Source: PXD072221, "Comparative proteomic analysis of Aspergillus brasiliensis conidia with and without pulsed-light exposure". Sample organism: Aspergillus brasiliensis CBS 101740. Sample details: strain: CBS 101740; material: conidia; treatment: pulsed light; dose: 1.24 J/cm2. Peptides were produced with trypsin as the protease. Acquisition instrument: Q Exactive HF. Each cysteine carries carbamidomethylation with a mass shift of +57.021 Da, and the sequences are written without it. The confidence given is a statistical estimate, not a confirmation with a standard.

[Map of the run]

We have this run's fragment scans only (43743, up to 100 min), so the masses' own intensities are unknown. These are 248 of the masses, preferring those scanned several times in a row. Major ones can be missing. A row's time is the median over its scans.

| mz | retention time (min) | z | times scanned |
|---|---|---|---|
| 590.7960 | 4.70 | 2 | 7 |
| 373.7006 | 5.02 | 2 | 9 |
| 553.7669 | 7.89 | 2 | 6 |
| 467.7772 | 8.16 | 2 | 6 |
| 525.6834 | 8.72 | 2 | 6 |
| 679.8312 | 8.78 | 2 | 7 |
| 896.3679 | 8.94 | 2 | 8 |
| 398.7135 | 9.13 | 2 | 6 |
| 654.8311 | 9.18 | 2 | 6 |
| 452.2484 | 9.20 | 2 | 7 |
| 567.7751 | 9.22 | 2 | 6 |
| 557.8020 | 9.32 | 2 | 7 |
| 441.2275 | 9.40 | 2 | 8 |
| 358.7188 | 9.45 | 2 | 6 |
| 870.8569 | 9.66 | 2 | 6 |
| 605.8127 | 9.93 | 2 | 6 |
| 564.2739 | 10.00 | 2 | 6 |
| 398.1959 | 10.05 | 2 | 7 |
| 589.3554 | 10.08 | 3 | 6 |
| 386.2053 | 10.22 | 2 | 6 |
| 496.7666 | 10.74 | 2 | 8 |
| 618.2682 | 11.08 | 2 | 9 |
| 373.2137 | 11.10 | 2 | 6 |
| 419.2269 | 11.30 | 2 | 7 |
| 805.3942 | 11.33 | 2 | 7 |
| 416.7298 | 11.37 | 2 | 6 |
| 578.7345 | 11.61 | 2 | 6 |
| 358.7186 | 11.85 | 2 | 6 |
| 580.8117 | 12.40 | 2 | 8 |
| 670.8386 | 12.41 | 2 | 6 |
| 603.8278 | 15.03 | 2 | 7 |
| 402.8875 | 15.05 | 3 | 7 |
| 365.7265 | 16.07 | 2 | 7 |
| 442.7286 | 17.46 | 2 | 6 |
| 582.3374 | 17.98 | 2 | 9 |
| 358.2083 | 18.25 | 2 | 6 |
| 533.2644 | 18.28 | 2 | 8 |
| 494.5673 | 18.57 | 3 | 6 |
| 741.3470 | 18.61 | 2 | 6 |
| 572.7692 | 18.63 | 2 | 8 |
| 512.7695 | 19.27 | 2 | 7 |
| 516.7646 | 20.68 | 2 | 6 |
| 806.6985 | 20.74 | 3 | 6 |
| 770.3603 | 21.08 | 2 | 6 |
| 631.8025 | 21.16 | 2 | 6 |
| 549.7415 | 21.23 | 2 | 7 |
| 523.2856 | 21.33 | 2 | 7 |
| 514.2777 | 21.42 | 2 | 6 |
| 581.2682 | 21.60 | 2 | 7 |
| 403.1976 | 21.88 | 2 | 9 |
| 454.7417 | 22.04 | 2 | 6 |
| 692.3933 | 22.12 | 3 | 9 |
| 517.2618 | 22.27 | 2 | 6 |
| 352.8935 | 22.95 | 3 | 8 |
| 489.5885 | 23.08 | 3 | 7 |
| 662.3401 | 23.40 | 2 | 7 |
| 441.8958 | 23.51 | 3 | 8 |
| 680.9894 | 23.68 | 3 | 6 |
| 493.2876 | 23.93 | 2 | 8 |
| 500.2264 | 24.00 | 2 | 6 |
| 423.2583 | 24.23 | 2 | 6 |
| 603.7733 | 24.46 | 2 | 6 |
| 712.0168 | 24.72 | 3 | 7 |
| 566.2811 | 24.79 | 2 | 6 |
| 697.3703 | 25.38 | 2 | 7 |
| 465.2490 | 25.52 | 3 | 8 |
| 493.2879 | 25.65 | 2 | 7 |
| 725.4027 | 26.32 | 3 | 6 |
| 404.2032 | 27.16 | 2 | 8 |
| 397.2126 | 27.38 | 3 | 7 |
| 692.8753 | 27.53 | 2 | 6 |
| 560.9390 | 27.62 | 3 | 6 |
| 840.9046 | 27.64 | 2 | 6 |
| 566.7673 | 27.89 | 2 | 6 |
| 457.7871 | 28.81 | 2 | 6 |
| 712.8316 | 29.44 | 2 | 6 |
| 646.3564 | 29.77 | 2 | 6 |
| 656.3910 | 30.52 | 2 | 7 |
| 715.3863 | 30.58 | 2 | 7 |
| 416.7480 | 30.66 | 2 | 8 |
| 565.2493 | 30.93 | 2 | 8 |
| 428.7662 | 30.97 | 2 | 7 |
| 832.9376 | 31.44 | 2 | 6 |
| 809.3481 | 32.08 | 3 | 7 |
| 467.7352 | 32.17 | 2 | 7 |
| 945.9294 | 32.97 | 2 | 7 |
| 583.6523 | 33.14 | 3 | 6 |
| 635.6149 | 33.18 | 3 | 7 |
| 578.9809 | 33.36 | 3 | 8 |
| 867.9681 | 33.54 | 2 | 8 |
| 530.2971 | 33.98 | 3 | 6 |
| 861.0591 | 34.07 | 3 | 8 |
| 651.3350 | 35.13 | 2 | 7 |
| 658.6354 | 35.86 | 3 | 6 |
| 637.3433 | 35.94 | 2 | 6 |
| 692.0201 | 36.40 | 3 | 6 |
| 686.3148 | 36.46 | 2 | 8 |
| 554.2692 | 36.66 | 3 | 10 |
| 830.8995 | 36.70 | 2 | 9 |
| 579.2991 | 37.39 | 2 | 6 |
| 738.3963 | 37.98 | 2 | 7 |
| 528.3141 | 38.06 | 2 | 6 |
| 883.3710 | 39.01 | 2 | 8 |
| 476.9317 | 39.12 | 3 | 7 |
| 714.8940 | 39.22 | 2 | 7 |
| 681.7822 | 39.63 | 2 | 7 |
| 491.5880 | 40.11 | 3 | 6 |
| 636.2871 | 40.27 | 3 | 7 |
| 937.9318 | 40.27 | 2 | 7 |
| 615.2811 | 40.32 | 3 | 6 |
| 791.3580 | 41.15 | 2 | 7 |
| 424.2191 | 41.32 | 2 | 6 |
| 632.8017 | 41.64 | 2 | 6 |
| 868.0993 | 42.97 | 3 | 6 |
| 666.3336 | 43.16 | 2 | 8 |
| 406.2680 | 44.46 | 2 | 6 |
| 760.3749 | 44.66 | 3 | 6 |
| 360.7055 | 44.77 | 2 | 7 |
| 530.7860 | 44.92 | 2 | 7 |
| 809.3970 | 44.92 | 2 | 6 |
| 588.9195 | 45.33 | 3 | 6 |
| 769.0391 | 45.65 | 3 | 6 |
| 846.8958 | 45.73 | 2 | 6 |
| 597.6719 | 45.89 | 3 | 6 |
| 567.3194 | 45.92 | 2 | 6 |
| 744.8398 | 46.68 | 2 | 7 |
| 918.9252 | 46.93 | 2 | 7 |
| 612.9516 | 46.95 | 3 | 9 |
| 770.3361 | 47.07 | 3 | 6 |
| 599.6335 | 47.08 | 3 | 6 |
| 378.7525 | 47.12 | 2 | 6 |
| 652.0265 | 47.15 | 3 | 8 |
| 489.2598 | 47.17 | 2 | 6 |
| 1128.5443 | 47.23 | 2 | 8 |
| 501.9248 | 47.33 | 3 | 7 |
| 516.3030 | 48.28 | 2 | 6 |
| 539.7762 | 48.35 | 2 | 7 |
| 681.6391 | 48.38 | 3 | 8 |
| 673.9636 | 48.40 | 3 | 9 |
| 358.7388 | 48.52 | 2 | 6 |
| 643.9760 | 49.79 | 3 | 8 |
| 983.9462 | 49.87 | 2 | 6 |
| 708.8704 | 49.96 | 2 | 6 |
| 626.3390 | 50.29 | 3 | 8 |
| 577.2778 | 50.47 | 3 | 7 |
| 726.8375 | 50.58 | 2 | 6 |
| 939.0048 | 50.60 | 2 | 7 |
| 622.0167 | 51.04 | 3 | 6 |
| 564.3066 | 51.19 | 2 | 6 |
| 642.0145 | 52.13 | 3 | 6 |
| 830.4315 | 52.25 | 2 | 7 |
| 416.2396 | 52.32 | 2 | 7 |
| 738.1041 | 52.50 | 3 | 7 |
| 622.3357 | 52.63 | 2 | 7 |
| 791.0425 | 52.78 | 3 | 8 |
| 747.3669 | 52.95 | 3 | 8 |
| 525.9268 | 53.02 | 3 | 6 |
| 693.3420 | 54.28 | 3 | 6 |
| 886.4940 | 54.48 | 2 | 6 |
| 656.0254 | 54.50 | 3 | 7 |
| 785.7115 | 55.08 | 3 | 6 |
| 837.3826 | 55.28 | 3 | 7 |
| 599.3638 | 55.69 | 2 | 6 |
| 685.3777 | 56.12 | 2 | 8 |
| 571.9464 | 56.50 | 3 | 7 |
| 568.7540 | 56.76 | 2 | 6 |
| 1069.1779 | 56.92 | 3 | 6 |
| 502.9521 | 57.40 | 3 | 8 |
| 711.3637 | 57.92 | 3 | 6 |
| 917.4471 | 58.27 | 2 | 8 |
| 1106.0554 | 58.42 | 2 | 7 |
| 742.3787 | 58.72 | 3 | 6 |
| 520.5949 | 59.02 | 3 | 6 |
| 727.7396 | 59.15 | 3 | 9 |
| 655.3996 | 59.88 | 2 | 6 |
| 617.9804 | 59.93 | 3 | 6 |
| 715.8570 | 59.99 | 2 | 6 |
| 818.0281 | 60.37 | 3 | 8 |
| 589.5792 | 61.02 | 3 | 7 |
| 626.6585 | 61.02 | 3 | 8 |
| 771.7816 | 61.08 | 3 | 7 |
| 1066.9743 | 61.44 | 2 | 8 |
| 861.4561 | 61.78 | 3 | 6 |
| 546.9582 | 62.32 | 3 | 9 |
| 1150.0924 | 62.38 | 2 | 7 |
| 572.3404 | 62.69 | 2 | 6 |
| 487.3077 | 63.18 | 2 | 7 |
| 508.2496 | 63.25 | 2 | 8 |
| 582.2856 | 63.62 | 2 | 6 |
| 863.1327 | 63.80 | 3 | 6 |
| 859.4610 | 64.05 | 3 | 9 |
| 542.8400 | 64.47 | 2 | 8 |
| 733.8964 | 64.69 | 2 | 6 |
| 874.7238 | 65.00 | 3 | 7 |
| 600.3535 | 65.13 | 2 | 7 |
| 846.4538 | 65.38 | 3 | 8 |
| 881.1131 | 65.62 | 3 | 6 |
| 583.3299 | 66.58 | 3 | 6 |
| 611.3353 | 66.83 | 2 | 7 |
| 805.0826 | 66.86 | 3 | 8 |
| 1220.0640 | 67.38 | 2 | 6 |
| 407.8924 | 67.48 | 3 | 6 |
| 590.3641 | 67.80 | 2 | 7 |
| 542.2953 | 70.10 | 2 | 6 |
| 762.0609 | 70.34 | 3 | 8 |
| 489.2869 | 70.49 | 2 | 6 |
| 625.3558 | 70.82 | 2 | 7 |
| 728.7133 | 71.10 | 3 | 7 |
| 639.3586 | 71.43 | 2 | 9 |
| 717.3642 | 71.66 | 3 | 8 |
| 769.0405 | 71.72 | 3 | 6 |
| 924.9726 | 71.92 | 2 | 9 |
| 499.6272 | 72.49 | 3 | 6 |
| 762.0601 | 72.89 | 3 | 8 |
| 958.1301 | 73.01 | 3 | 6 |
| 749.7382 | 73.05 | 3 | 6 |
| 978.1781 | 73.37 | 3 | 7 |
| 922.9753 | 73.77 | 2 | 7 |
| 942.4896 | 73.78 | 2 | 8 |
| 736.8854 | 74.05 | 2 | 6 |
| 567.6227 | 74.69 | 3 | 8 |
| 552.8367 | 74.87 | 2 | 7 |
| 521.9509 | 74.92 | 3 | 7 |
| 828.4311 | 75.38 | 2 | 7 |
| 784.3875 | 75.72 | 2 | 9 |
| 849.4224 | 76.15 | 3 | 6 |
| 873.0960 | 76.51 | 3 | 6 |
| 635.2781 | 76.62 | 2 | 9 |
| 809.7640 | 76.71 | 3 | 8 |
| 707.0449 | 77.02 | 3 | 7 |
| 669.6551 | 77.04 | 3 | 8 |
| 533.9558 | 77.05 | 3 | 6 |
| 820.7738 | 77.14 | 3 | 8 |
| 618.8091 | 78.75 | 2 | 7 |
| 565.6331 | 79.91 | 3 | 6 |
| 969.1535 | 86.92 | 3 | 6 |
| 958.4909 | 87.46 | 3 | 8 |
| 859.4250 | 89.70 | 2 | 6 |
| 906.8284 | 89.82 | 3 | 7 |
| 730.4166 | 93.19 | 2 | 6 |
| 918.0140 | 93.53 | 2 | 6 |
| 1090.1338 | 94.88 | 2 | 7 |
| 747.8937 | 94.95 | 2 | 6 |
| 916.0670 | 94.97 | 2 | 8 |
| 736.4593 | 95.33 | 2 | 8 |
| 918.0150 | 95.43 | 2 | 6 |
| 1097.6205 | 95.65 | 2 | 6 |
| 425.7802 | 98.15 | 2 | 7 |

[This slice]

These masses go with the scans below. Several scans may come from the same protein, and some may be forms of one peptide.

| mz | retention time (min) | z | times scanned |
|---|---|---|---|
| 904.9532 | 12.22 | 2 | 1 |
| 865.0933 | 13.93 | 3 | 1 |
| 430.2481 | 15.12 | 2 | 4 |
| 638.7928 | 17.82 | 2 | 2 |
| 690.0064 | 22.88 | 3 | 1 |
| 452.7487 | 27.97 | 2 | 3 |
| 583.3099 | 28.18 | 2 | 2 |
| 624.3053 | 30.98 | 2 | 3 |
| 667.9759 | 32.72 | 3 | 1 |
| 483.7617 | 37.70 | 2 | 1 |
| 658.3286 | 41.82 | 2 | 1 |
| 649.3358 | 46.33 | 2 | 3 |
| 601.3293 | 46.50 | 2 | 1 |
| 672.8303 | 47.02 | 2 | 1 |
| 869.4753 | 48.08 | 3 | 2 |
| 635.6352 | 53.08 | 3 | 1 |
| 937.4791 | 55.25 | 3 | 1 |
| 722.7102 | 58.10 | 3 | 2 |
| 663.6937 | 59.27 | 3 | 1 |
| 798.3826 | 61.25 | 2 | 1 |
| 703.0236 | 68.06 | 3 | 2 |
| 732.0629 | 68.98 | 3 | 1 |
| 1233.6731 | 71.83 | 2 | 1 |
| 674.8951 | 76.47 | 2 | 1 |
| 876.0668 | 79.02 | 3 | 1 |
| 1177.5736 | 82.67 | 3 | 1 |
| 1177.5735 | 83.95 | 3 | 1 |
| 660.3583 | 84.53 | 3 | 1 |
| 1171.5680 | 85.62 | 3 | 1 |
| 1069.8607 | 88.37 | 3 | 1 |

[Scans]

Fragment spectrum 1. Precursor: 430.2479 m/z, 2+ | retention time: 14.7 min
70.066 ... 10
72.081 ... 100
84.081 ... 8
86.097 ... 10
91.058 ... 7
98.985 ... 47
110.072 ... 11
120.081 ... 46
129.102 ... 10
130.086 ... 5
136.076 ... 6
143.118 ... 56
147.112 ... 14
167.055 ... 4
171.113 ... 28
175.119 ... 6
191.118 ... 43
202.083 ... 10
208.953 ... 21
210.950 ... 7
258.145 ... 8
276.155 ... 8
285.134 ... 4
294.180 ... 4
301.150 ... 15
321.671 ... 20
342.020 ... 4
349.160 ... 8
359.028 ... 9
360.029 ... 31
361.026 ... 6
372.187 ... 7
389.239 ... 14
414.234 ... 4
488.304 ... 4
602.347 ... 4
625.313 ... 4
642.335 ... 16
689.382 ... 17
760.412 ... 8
Ranking:
* VASNVLEK	very high, 99%
Labelled peaks:
72.081,Imm-V
84.081,Imm-K-NH3
86.097,Imm-L/I
129.102,y1-H2O+
130.086,y1-NH3+
143.118,a2+
147.112,y1+
171.113,b2+
202.083,SN internal
258.145,b3+
276.155,y2+
301.150,SNV internal
372.187,b4+
389.239,y3+
414.234,SNVL internal
488.304,y4+
602.347,y5+
689.382,y6+
760.412,y7+

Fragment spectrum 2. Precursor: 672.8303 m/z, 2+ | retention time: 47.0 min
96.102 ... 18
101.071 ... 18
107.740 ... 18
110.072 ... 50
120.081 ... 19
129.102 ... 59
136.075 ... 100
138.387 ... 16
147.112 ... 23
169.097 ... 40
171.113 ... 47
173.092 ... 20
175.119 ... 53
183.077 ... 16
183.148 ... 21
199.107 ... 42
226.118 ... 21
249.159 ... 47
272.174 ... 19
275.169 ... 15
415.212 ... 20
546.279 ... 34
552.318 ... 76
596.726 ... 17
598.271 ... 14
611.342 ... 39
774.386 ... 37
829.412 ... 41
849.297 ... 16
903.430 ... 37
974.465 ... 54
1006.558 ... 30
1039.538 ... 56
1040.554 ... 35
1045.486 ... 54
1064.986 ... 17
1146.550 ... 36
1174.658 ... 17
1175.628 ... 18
Ranking:
* TPTAAELDNAWR	very high, 99%
Labelled peaks:
171.113,a2+
175.119,y1+
199.107,b2+
415.212,y3-NH3+
546.279,y4+
774.386,y6+
903.430,y7+
974.465,y8+
1146.550,y10+

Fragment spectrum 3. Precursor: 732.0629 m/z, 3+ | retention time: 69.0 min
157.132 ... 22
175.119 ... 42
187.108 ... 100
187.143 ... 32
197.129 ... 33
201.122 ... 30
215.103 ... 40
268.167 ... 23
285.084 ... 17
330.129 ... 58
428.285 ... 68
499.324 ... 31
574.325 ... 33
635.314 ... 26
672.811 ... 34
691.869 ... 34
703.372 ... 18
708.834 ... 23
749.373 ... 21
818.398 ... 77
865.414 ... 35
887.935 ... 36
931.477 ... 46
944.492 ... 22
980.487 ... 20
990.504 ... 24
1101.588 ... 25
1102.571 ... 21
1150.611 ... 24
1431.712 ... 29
Ranking:
* LTAGIVAHCGLGLLDETAAGVR	high, 90%
Labelled peaks:
175.119,y1+
187.143,a2+
197.129,b2-H2O+
268.167,b3-H2O+
574.325,y6+
703.372,y7+
818.398,y8+
931.477,y9+
980.487,b10+
990.504,y20++
1101.588,y11+
1150.611,b12+
1431.712,y14+

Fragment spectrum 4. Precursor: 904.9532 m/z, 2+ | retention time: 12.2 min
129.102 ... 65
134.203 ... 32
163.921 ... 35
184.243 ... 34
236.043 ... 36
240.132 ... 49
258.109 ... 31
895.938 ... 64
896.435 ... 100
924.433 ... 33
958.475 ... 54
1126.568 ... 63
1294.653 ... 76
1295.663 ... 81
Ranking:
* QEEKPAPAPAEGTEAGVK	low, 60%
Labelled peaks:
129.102,y1-H2O+
240.132,APA internal
258.109,b2+
895.938,prec-H2O++
896.435,prec-NH3++
958.475,y10+
1126.568,y12+
1294.653,y14+
1295.663,y14+ iso1

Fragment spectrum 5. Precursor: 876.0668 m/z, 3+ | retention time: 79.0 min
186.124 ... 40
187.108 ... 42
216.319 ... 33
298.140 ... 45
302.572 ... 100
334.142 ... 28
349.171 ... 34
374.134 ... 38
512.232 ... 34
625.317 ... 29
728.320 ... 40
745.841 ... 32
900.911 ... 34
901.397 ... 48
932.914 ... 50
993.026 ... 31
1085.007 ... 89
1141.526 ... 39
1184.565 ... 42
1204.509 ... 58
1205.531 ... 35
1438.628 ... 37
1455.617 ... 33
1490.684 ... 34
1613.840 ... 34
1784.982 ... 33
Ranking:
* VSEFDAIFYVGGHGPM(ox)YDLYSDK	high, 90%
Labelled peaks:
187.108,b2+
298.140,b3-H2O+
349.171,y3+
512.232,y4+
625.317,y5+
728.320,y13++
900.911,y16-CH4SO++
932.914,y16++
1204.509,y10+
1455.617,y13+
1490.684,y14-CH4SO+

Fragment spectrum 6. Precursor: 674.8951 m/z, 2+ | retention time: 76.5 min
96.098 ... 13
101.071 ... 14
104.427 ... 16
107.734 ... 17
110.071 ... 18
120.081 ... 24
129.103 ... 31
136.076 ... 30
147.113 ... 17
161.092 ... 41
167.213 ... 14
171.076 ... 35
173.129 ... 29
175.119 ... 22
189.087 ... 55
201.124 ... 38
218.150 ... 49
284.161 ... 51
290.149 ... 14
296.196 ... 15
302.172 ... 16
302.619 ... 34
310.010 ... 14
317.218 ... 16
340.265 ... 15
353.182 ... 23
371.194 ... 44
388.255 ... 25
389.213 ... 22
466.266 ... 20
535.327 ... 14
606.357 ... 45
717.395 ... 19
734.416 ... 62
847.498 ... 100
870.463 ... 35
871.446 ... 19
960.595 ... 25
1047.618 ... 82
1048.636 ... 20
Ranking:
* TSLSLIQAFAVAK	very high, 99%
Labelled peaks:
101.071,Imm-Q
120.081,Imm-F
129.103,y1-H2O+
147.113,y1+
161.092,a2+
171.076,b2-H2O+
189.087,b2+
201.124,y2-NH3+
218.150,y2+
284.161,b3-H2O+
290.149,AFA internal
302.172,b3+
317.218,y3+
371.194,b4-H2O+
388.255,y4+
535.327,y5+
606.357,y6+
717.395,y7-NH3+
734.416,y7+
847.498,y8+
960.595,y9+
1047.618,y10+

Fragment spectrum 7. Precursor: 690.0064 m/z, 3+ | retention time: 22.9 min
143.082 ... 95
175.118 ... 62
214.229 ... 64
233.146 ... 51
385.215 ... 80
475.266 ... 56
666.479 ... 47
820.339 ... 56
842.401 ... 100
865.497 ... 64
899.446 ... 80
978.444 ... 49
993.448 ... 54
Ranking:
* AAELAGRPVPASQDDDGAATR	high, 90%
Labelled peaks:
143.082,b2+
175.118,y1+
385.215,b4+
475.266,y5+
820.339,y8+
842.401,y17++
865.497,b9+

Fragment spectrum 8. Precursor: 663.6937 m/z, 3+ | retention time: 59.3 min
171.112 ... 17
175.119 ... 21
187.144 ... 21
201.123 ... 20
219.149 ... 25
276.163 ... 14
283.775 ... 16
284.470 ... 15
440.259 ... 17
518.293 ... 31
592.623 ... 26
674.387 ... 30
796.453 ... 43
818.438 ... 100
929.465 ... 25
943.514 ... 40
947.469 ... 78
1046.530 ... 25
Ranking:
* VEKPSALAFVEGSGVEITR	high, 90%
Labelled peaks:
175.119,y1+
201.123,a2+
276.163,y2+
518.293,y4+
674.387,y6+
796.453,b8+
818.438,y8+
929.465,y9-H2O+
943.514,b9+
947.469,y9+
1046.530,y10+

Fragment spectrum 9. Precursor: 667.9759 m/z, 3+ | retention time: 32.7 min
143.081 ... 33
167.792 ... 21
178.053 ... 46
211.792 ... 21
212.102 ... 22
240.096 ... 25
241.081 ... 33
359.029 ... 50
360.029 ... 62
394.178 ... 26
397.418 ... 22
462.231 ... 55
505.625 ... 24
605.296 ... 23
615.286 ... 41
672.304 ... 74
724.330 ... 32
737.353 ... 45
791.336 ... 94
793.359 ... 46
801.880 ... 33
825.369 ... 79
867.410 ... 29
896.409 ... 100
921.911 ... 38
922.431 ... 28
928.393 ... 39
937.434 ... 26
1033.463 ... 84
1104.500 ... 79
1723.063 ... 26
Ranking:
* AAQEEIQQAHATFDESAR	high, 90%
Labelled peaks:
143.081,b2+
462.231,y4+
672.304,y12-NH3++
724.330,y6+
737.353,y13++
793.359,y14-NH3++
801.880,y14++
825.369,y7+
896.409,y8+
921.911,y16-NH3++
1033.463,y9+
1104.500,y10+

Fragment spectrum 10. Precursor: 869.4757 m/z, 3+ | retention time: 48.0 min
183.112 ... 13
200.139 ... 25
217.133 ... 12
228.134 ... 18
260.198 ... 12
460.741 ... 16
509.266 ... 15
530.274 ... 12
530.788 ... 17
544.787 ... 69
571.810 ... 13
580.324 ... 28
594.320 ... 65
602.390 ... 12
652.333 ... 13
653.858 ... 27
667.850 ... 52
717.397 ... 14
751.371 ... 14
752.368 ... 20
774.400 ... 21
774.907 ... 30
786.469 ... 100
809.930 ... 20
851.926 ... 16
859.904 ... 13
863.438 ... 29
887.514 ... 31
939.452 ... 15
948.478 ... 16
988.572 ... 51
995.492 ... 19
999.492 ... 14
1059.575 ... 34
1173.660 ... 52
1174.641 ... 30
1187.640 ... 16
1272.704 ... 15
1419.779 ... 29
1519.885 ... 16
Ranking:
* KPVAAVCHGPAVFVNATTPSGTALLK	high, 90%
Labelled peaks:
260.198,y2+
460.741,b9++
509.266,b10++
544.787,b11++
594.320,b12++
602.390,y6+
667.850,b13++
717.397,b14++
774.400,b15++
774.907,b15++ iso1
786.469,y8+
809.930,b16++
851.926,b17-NH3++
887.514,y9+
988.572,y10+
1173.660,y12+
1187.640,b12+
1272.704,y13+
1419.779,y14+

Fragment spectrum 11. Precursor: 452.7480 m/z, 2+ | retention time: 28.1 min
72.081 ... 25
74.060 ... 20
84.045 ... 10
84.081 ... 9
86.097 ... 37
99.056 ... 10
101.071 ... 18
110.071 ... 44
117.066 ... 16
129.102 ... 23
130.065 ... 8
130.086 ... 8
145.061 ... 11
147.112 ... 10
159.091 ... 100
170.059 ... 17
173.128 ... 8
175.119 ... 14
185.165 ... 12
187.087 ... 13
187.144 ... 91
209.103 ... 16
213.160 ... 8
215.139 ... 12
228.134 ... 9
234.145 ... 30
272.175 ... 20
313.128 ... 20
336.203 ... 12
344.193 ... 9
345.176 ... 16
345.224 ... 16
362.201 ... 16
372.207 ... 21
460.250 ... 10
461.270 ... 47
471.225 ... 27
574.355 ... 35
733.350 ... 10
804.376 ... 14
Ranking:
* GSWIVQSK	very high, 99%
Labelled peaks:
72.081,Imm-V
84.045,Imm-Q-NH3
84.081,Imm-K-NH3
86.097,Imm-L/I
101.071,Imm-Q
117.066,a2+
129.102,y1-H2O+
130.086,y1-NH3+
145.061,b2+
147.112,y1+
159.091,Imm-W
185.165,IV-CO internal
213.160,IV internal
228.134,VQ internal
234.145,y2+
313.128,b3-H2O+
344.193,y3-H2O+
345.176,y3-NH3+
362.201,y3+
372.207,y6-NH3++
461.270,y4+
574.355,y5+

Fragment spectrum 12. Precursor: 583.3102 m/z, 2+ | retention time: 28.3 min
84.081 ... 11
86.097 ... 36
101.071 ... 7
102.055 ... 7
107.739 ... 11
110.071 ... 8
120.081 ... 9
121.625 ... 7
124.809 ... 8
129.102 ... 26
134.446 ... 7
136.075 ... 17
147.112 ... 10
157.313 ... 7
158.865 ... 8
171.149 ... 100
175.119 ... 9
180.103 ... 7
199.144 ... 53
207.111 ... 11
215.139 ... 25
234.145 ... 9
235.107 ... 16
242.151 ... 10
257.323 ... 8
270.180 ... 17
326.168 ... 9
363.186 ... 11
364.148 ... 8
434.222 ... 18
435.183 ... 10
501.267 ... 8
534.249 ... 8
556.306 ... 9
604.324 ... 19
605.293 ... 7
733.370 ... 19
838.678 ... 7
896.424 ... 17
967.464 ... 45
Ranking:
* VVAYEAVAESK	very high, 99%
Labelled peaks:
84.081,Imm-K-NH3
102.055,Imm-E
129.102,y1-H2O+
136.075,Imm-Y
147.112,y1+
171.149,a2+
199.144,b2+
207.111,AY-CO internal
234.145,y2+
235.107,AY internal
270.180,b3+
363.186,y3+
364.148,AYE internal
434.222,y4+
435.183,AYEA internal
604.324,y6+
733.370,y7+
896.424,y8+
967.464,y9+

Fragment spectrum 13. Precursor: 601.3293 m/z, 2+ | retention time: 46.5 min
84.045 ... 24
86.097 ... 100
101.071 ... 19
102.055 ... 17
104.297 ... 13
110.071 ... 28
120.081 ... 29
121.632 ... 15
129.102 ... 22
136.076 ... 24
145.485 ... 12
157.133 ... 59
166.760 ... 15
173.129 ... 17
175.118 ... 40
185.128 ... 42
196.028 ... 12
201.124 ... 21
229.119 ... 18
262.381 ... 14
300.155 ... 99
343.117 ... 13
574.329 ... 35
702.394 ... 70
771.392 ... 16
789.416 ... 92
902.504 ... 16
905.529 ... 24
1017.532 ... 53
Ranking:
* ALDLSGATLQGR	very high, 99%
Labelled peaks:
84.045,Imm-Q-NH3
86.097,Imm-L/I
101.071,Imm-Q
157.133,a2+
173.129,LS-CO internal
175.118,y1+
185.128,b2+
201.124,LS internal
229.119,LD internal
300.155,b3+
574.329,y5+
702.394,y7+
789.416,y8+
902.504,y9+
1017.532,y10+

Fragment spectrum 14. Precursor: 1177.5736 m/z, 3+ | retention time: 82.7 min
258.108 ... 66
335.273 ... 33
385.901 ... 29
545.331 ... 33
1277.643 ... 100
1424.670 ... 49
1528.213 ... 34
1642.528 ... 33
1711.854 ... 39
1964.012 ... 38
Ranking:
* GAEVTGFSNLEEDQVQLSSIM(ox)PFMLEDELKR at M+2	low, 55%
Labelled peaks:
258.108,b3+
545.331,y4+
1277.643,y10+
1424.670,y11+
1711.854,y14+

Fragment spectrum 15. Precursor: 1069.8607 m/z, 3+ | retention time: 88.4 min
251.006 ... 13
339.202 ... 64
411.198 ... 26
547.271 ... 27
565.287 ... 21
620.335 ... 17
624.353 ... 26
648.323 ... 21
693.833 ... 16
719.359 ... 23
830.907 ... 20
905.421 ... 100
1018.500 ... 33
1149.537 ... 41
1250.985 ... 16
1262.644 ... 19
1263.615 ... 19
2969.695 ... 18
Ranking:
* WVPLQPEFIDYPNAQFLMIGEATDDLGK	high, 90%
Labelled peaks:
339.202,PLQ internal
411.198,PNAQ internal
547.271,y5+
624.353,b5+
648.323,y6+
719.359,y7+
905.421,y9+
1018.500,y10+
1149.537,y11+
1262.644,y12+

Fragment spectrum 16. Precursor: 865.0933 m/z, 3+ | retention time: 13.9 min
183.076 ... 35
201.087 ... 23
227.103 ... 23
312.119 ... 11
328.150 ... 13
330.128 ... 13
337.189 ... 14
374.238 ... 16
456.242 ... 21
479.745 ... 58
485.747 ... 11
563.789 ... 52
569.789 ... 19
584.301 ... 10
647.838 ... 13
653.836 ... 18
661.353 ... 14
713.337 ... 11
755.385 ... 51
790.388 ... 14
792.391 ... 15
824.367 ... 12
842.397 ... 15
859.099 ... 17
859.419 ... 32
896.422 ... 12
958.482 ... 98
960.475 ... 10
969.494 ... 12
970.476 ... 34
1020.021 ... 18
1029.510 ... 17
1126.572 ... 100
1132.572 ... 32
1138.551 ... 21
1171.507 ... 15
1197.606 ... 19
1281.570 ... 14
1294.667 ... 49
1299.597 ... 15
Ranking:
* EAEPETKQEEKPAPAPAEGTEAGVK	high, 90%
Labelled peaks:
183.076,b2-H2O+
201.087,b2+
227.103,EP internal
312.119,b3-H2O+
328.150,PET internal
330.128,b3+
337.189,PAPA internal
374.238,y4+
456.242,PETK internal
479.745,y10++
563.789,y12++
584.301,PETKQ internal
647.838,y14++
661.353,y7+
755.385,y22+++
790.388,y8+
859.419,prec-NH3+++
958.482,y10+
1029.510,y11+
1126.572,y12+
1132.572,y22++
1171.507,b10+
1197.606,y13+
1294.667,y14+
1299.597,b11+

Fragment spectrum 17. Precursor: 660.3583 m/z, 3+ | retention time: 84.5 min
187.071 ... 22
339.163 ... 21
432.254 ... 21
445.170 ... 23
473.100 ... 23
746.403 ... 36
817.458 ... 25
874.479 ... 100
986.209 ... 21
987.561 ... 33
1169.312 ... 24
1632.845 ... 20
Ranking:
* EFGEVLFVAIGASQVGTVR	high, 90%
Labelled peaks:
187.071,GE internal
432.254,y4+
445.170,b4-H2O+
746.403,y7+
817.458,y8+
874.479,y9+
987.561,y10+

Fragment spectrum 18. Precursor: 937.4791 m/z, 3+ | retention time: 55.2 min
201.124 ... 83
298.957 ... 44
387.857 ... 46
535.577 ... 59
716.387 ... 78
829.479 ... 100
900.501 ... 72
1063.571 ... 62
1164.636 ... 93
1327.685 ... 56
Ranking:
* SLADKVNKPESQDAYTYALADVANVK	high, 90%
Labelled peaks:
201.124,b2+
716.387,y7+
829.479,y8+
900.501,y9+
1063.571,y10+
1164.636,y11+
1327.685,y12+

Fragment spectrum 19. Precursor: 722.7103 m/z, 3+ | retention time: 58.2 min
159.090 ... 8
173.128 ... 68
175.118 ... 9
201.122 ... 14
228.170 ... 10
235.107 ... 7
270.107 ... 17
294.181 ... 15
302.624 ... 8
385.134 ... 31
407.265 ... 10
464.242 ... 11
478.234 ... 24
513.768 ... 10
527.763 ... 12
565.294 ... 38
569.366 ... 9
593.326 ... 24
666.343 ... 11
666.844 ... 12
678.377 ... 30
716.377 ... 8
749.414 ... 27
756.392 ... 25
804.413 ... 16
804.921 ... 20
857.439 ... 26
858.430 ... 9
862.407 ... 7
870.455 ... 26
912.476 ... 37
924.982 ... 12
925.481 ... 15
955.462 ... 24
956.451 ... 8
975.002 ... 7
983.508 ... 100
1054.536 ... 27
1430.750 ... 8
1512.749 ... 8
Ranking:
* TVPEARPFAEGVYAITSTTR	high, 90%
Labelled peaks:
173.128,a2+
175.118,y1+
201.122,b2+
235.107,YA internal
464.242,y4+
565.294,y5+
678.377,y6+
749.414,y7+
870.455,y16++
912.476,y8+
975.002,y18-NH3++
983.508,y18++
1512.749,y14+

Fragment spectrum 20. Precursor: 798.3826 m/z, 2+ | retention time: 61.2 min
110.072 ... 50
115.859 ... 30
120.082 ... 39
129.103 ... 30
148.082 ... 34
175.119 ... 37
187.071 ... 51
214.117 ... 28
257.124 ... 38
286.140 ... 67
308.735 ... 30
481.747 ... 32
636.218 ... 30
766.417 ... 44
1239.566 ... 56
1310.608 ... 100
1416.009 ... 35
Ranking:
* DAVAGSDDVESVLYR	high, 90%
Labelled peaks:
175.119,y1+
187.071,b2+
286.140,b3+
481.747,y8-H2O++
766.417,y6+
1239.566,y11+
1310.608,y12+

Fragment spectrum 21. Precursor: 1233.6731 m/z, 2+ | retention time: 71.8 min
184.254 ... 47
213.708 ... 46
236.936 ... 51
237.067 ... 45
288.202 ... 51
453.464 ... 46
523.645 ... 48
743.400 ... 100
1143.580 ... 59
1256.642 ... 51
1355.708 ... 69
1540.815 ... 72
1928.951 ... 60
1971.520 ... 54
Ranking:
* VVVSQVAELGGAVITGQNPASAGGVGK at M+1	low, 60%
Labelled peaks:
743.400,y9+
1143.580,y13+
1256.642,y14+
1355.708,y15+
1540.815,y18+

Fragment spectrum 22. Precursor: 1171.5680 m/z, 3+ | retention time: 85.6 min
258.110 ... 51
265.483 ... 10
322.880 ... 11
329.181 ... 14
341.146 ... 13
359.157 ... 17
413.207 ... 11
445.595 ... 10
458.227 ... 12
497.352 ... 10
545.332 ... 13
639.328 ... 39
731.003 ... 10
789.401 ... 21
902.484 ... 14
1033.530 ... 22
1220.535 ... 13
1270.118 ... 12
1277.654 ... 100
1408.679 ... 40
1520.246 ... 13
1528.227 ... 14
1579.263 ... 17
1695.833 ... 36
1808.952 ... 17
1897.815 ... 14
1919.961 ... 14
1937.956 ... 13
Ranking:
* GAEVTGFSNLEEDQVQLSSIMPFMLEDELKR	high, 85%
Labelled peaks:
258.110,b3+
329.181,QLS internal
458.227,b5+
545.332,y4+
639.328,y10++
789.401,y6+
902.484,y7+
1033.530,y8+
1277.654,y10+
1408.679,y11+
1528.227,y26++
1695.833,y14+
1808.952,y15+
1919.961,y16-NH3+

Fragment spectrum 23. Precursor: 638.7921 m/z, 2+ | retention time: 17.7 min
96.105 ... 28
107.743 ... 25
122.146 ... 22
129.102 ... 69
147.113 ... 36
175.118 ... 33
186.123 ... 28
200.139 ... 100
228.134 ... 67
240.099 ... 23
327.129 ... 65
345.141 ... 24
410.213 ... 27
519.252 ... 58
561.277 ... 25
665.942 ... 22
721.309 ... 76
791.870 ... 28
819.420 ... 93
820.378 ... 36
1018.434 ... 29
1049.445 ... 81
Ranking:
* NLDNVSDAGSER	high, 90%
Labelled peaks:
175.118,y1+
200.139,a2+
228.134,b2+
345.141,AGSE internal
519.252,y5+
721.309,y7+
820.378,y8+
1049.445,y10+

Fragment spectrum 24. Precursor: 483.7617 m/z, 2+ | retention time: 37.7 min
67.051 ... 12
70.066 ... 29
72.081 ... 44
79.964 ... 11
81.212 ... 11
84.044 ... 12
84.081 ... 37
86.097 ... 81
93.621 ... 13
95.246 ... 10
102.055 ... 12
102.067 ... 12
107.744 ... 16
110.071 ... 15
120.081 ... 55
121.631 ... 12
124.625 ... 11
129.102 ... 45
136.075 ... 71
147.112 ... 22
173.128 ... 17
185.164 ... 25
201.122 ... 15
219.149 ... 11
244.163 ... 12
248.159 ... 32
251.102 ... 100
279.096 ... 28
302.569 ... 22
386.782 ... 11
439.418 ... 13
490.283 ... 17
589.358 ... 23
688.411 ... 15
Ranking:
* DYVVIETK	very high, 99%
Labelled peaks:
72.081,Imm-V
84.044,Imm-E-H2O
84.081,Imm-K-NH3
86.097,Imm-L/I
102.055,Imm-E
129.102,y1-H2O+
136.075,Imm-Y
147.112,y1+
248.159,y2+
251.102,a2+
279.096,b2+
490.283,y4+
589.358,y5+

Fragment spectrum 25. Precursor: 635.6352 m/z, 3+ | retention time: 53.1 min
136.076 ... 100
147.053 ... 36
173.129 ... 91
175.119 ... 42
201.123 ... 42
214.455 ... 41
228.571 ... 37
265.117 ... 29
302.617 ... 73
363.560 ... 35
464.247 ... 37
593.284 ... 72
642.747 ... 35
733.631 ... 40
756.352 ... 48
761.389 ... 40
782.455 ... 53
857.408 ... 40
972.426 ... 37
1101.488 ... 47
Ranking:
* SLQESFIAGDTYETSTR	high, 90%
Labelled peaks:
136.076,Imm-Y
173.129,a2+
175.119,y1+
201.123,b2+
265.117,TY internal
464.247,y4+
593.284,y5+
756.352,y6+
857.408,y7+
972.426,y8+

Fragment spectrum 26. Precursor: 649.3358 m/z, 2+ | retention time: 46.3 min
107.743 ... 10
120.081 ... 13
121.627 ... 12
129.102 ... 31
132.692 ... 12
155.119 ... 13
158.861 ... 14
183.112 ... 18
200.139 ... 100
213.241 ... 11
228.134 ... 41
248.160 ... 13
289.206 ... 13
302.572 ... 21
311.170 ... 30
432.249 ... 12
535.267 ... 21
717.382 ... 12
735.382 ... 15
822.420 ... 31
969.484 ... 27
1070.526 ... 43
Ranking:
* NLTFSSISAETK	very high, 99%
Labelled peaks:
120.081,Imm-F
129.102,y1-H2O+
200.139,a2+
228.134,b2+
248.160,y2+
311.170,b3-H2O+
535.267,y5+
717.382,y7-H2O+
735.382,y7+
822.420,y8+
969.484,y9+
1070.526,y10+

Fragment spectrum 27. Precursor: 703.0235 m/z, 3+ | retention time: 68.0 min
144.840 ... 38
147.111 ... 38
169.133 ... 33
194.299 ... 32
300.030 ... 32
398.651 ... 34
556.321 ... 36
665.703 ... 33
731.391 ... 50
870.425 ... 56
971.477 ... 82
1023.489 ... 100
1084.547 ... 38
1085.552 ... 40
Ranking:
* IEALRGDDTIYEDLGLDAK	high, 90%
Labelled peaks:
147.111,y1+
731.391,y7+
870.425,b8+
971.477,b9+
1023.489,y9+
1084.547,b10+
1085.552,b10+ iso1

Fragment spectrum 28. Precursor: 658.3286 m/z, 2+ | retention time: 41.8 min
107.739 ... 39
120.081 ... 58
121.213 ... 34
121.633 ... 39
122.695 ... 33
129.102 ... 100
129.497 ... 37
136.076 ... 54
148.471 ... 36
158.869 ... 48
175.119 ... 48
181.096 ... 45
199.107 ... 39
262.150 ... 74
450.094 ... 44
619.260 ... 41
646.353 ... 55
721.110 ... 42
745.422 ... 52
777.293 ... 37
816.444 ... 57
Ranking:
* DDPTAAVVVADSR	high, 90%
Labelled peaks:
175.119,y1+
262.150,y2+
646.353,y6+
745.422,y7+
816.444,y8+

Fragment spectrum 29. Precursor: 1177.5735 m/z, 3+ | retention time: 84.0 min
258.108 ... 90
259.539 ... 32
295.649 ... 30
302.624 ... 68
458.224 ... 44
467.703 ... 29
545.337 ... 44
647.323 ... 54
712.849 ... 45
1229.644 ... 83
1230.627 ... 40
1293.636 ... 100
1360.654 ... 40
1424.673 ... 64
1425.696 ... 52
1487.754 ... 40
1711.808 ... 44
Ranking:
* GAEVTGFSNLEEDQVQLSSIMPFM(ox)LEDELKR at M+2	low, 55%
Labelled peaks:
258.108,b3+
458.224,b5+
545.337,y4+
647.323,y10++
712.849,y11++
1229.644,y10-CH4SO+
1293.636,y10+
1424.673,y11+
1425.696,y24-NH3++
1711.808,y14+

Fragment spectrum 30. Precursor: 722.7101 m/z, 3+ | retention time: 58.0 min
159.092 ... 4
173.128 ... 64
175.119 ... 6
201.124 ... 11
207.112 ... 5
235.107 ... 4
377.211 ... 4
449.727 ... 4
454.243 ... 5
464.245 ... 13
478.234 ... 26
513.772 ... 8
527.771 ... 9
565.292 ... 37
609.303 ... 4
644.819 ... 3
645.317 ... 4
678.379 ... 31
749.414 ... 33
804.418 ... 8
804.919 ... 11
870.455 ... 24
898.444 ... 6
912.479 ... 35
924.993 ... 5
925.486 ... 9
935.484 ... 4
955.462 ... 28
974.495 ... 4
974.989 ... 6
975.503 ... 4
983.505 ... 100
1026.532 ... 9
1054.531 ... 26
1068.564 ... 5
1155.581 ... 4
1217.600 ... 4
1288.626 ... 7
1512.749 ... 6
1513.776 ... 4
Same precursor as scan 19 and at about the same time. The peaks in common include that scan's y4+, y5+, y6+, y7+, y8+, y14+, y16++ and y18++.
Ranking:
* TVPEARPFAEGVYAITSTTR	very high, 99%
Labelled peaks:
173.128,a2+
175.119,y1+
201.124,b2+
207.112,YA-CO internal
235.107,YA internal
377.211,y3+
454.243,PEAR internal
464.245,y4+
565.292,y5+
678.379,y6+
749.414,y7+
870.455,y16++
912.479,y8+
974.495,y18-H2O++
974.989,y18-NH3++
983.505,y18++
1068.564,y10+
1155.581,b11+
1512.749,y14+

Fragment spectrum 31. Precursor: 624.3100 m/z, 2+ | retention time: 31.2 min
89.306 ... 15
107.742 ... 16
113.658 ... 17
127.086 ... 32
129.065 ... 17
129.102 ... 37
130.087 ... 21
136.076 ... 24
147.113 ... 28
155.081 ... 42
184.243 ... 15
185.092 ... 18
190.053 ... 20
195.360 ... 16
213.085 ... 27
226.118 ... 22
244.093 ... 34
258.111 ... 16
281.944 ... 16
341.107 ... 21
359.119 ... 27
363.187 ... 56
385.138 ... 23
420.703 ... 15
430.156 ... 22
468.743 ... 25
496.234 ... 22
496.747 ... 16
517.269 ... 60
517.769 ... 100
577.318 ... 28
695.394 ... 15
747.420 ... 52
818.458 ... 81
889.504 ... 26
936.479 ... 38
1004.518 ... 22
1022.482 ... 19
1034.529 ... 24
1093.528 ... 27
Ranking:
* DQDLEGKLSDK	low, 50%
Labelled peaks:
129.102,y1-H2O+
130.087,y1-NH3+
147.113,y1+
244.093,b2+
341.107,b3-H2O+
359.119,b3+
889.504,y8+
1004.518,y9+

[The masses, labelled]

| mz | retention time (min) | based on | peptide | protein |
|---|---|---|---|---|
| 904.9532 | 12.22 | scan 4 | QEEKPAPAPAEGTEAGVK (uncertain) | BTB domain transcription factor (A0A1L9UKB6), if the peptide is right |
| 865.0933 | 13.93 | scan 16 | EAEPETKQEEKPAPAPAEGTEAGVK | BTB domain transcription factor (A0A1L9UKB6) |
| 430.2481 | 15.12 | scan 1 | VASNVLEK | BTB domain transcription factor (A0A1L9UKB6) |
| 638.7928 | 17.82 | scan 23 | NLDNVSDAGSER | RRM domain-containing protein (A0A1L9U5H6) |
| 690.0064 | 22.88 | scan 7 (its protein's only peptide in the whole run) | AAELAGRPVPASQDDDGAATR | Actin cytoskeleton-regulatory complex protein PAN1 (A0A1L9U4R9) (rests on one peptide) |
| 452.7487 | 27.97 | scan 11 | GSWIVQSK | BTB domain transcription factor (A0A1L9UKB6) |
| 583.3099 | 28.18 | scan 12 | VVAYEAVAESK | phosphatidylserine decarboxylase (A0A1L9U9U3) |
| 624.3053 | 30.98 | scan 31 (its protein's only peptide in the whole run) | DQDLEGKLSDK (uncertain) | Short-chain dehydrogenase (A0A1L9UYN5), if the peptide is right (rests on one peptide) |
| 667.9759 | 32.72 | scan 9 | AAQEEIQQAHATFDESAR | MICOS complex subunit MIC60 (A0A1L9UHW4) |
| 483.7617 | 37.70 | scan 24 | DYVVIETK | phosphatidylserine decarboxylase (A0A1L9U9U3) |
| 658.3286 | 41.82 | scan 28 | DDPTAAVVVADSR | phosphatidylserine decarboxylase (A0A1L9U9U3) |
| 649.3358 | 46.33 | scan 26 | NLTFSSISAETK | PCI domain-containing protein (A0A1L9UNM1) |
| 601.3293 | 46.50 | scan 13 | ALDLSGATLQGR | RRM domain-containing protein (A0A1L9U5H6) |
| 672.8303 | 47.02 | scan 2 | TPTAAELDNAWR | RRM domain-containing protein (A0A1L9U5H6) |
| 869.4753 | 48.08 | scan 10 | KPVAAVCHGPAVFVNATTPSGTALLK | D-lactate dehydratase (A0A1L9UKH0) |
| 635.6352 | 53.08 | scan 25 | SLQESFIAGDTYETSTR | BTB domain transcription factor (A0A1L9UKB6) |
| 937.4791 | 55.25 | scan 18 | SLADKVNKPESQDAYTYALADVANVK | PCI domain-containing protein (A0A1L9UNM1) |
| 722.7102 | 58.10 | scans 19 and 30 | TVPEARPFAEGVYAITSTTR | BTB domain transcription factor (A0A1L9UKB6) |
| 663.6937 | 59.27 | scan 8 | VEKPSALAFVEGSGVEITR | dihydroneopterin aldolase (A0A1L9UK33) |
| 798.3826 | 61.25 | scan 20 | DAVAGSDDVESVLYR | MICOS complex subunit MIC60 (A0A1L9UHW4) |
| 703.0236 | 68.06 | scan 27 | IEALRGDDTIYEDLGLDAK | BTB domain transcription factor (A0A1L9UKB6) |
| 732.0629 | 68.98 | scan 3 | LTAGIVAHCGLGLLDETAAGVR | dihydroneopterin aldolase (A0A1L9UK33) |
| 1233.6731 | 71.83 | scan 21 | VVVSQVAELGGAVITGQNPASAGGVGK at M+1 (uncertain) | D-lactate dehydratase (A0A1L9UKH0), if the peptide is right |
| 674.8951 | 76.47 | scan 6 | TSLSLIQAFAVAK | D-lactate dehydratase (A0A1L9UKH0) |
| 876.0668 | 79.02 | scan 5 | VSEFDAIFYVGGHGPM(ox)YDLYSDK | D-lactate dehydratase (A0A1L9UKH0) |
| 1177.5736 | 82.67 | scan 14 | GAEVTGFSNLEEDQVQLSSIM(ox)PFMLEDELKR at M+2 (uncertain) | D-lactate dehydratase (A0A1L9UKH0), if the peptide is right |
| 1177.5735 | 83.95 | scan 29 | GAEVTGFSNLEEDQVQLSSIMPFM(ox)LEDELKR at M+2 (uncertain) | D-lactate dehydratase (A0A1L9UKH0), if the peptide is right |
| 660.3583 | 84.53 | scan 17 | EFGEVLFVAIGASQVGTVR | phosphatidylserine decarboxylase (A0A1L9U9U3) |
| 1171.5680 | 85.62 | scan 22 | GAEVTGFSNLEEDQVQLSSIMPFMLEDELKR | D-lactate dehydratase (A0A1L9UKH0) |
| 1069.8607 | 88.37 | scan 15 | WVPLQPEFIDYPNAQFLMIGEATDDLGK | BTB domain transcription factor (A0A1L9UKB6) |

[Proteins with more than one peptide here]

- Scans 1, 11, 15, 16, 19, 25, 27 and 30: 7 peptides of BTB domain transcription factor (ASPBRDRAFT_178093, A0A1L9UKB6). These scans cover residues 335-359, 368-375, 457-473, 477-496, 523-530, 561-588 and 619-637 of its 649 residues. Scan 4 may belong here too.
- Scans 2, 13 and 23: 3 peptides of RRM domain-containing protein (ASPBRDRAFT_59357, A0A1L9U5H6). These scans cover residues 136-147, 190-201 and 275-286 of its 496 residues.
- Scans 3 and 8: 2 peptides of dihydroneopterin aldolase (ASPBRDRAFT_125285, A0A1L9UK33). These scans cover residues 118-139 and 322-340 of its 350 residues.
- Scans 5, 6, 10 and 22: 4 peptides of D-lactate dehydratase (ASPBRDRAFT_55425, A0A1L9UKH0). These scans cover residues 92-184 of its 234 residues. Scans 14, 21 and 29 may belong here too.
- Scans 9 and 20: 2 peptides of MICOS complex subunit MIC60 (ASPBRDRAFT_75860, A0A1L9UHW4). These scans cover residues 330-347 and 561-575 of its 1825 residues.
- Scans 12, 17, 24 and 28: 4 peptides of phosphatidylserine decarboxylase (ASPBRDRAFT_46668, A0A1L9U9U3). These scans cover residues 136-159 and 240-266 of its 339 residues.
- Scans 18 and 26: 2 peptides of PCI domain-containing protein (ASPBRDRAFT_194194, A0A1L9UNM1). These scans cover residues 100-125 and 294-305 of its 381 residues.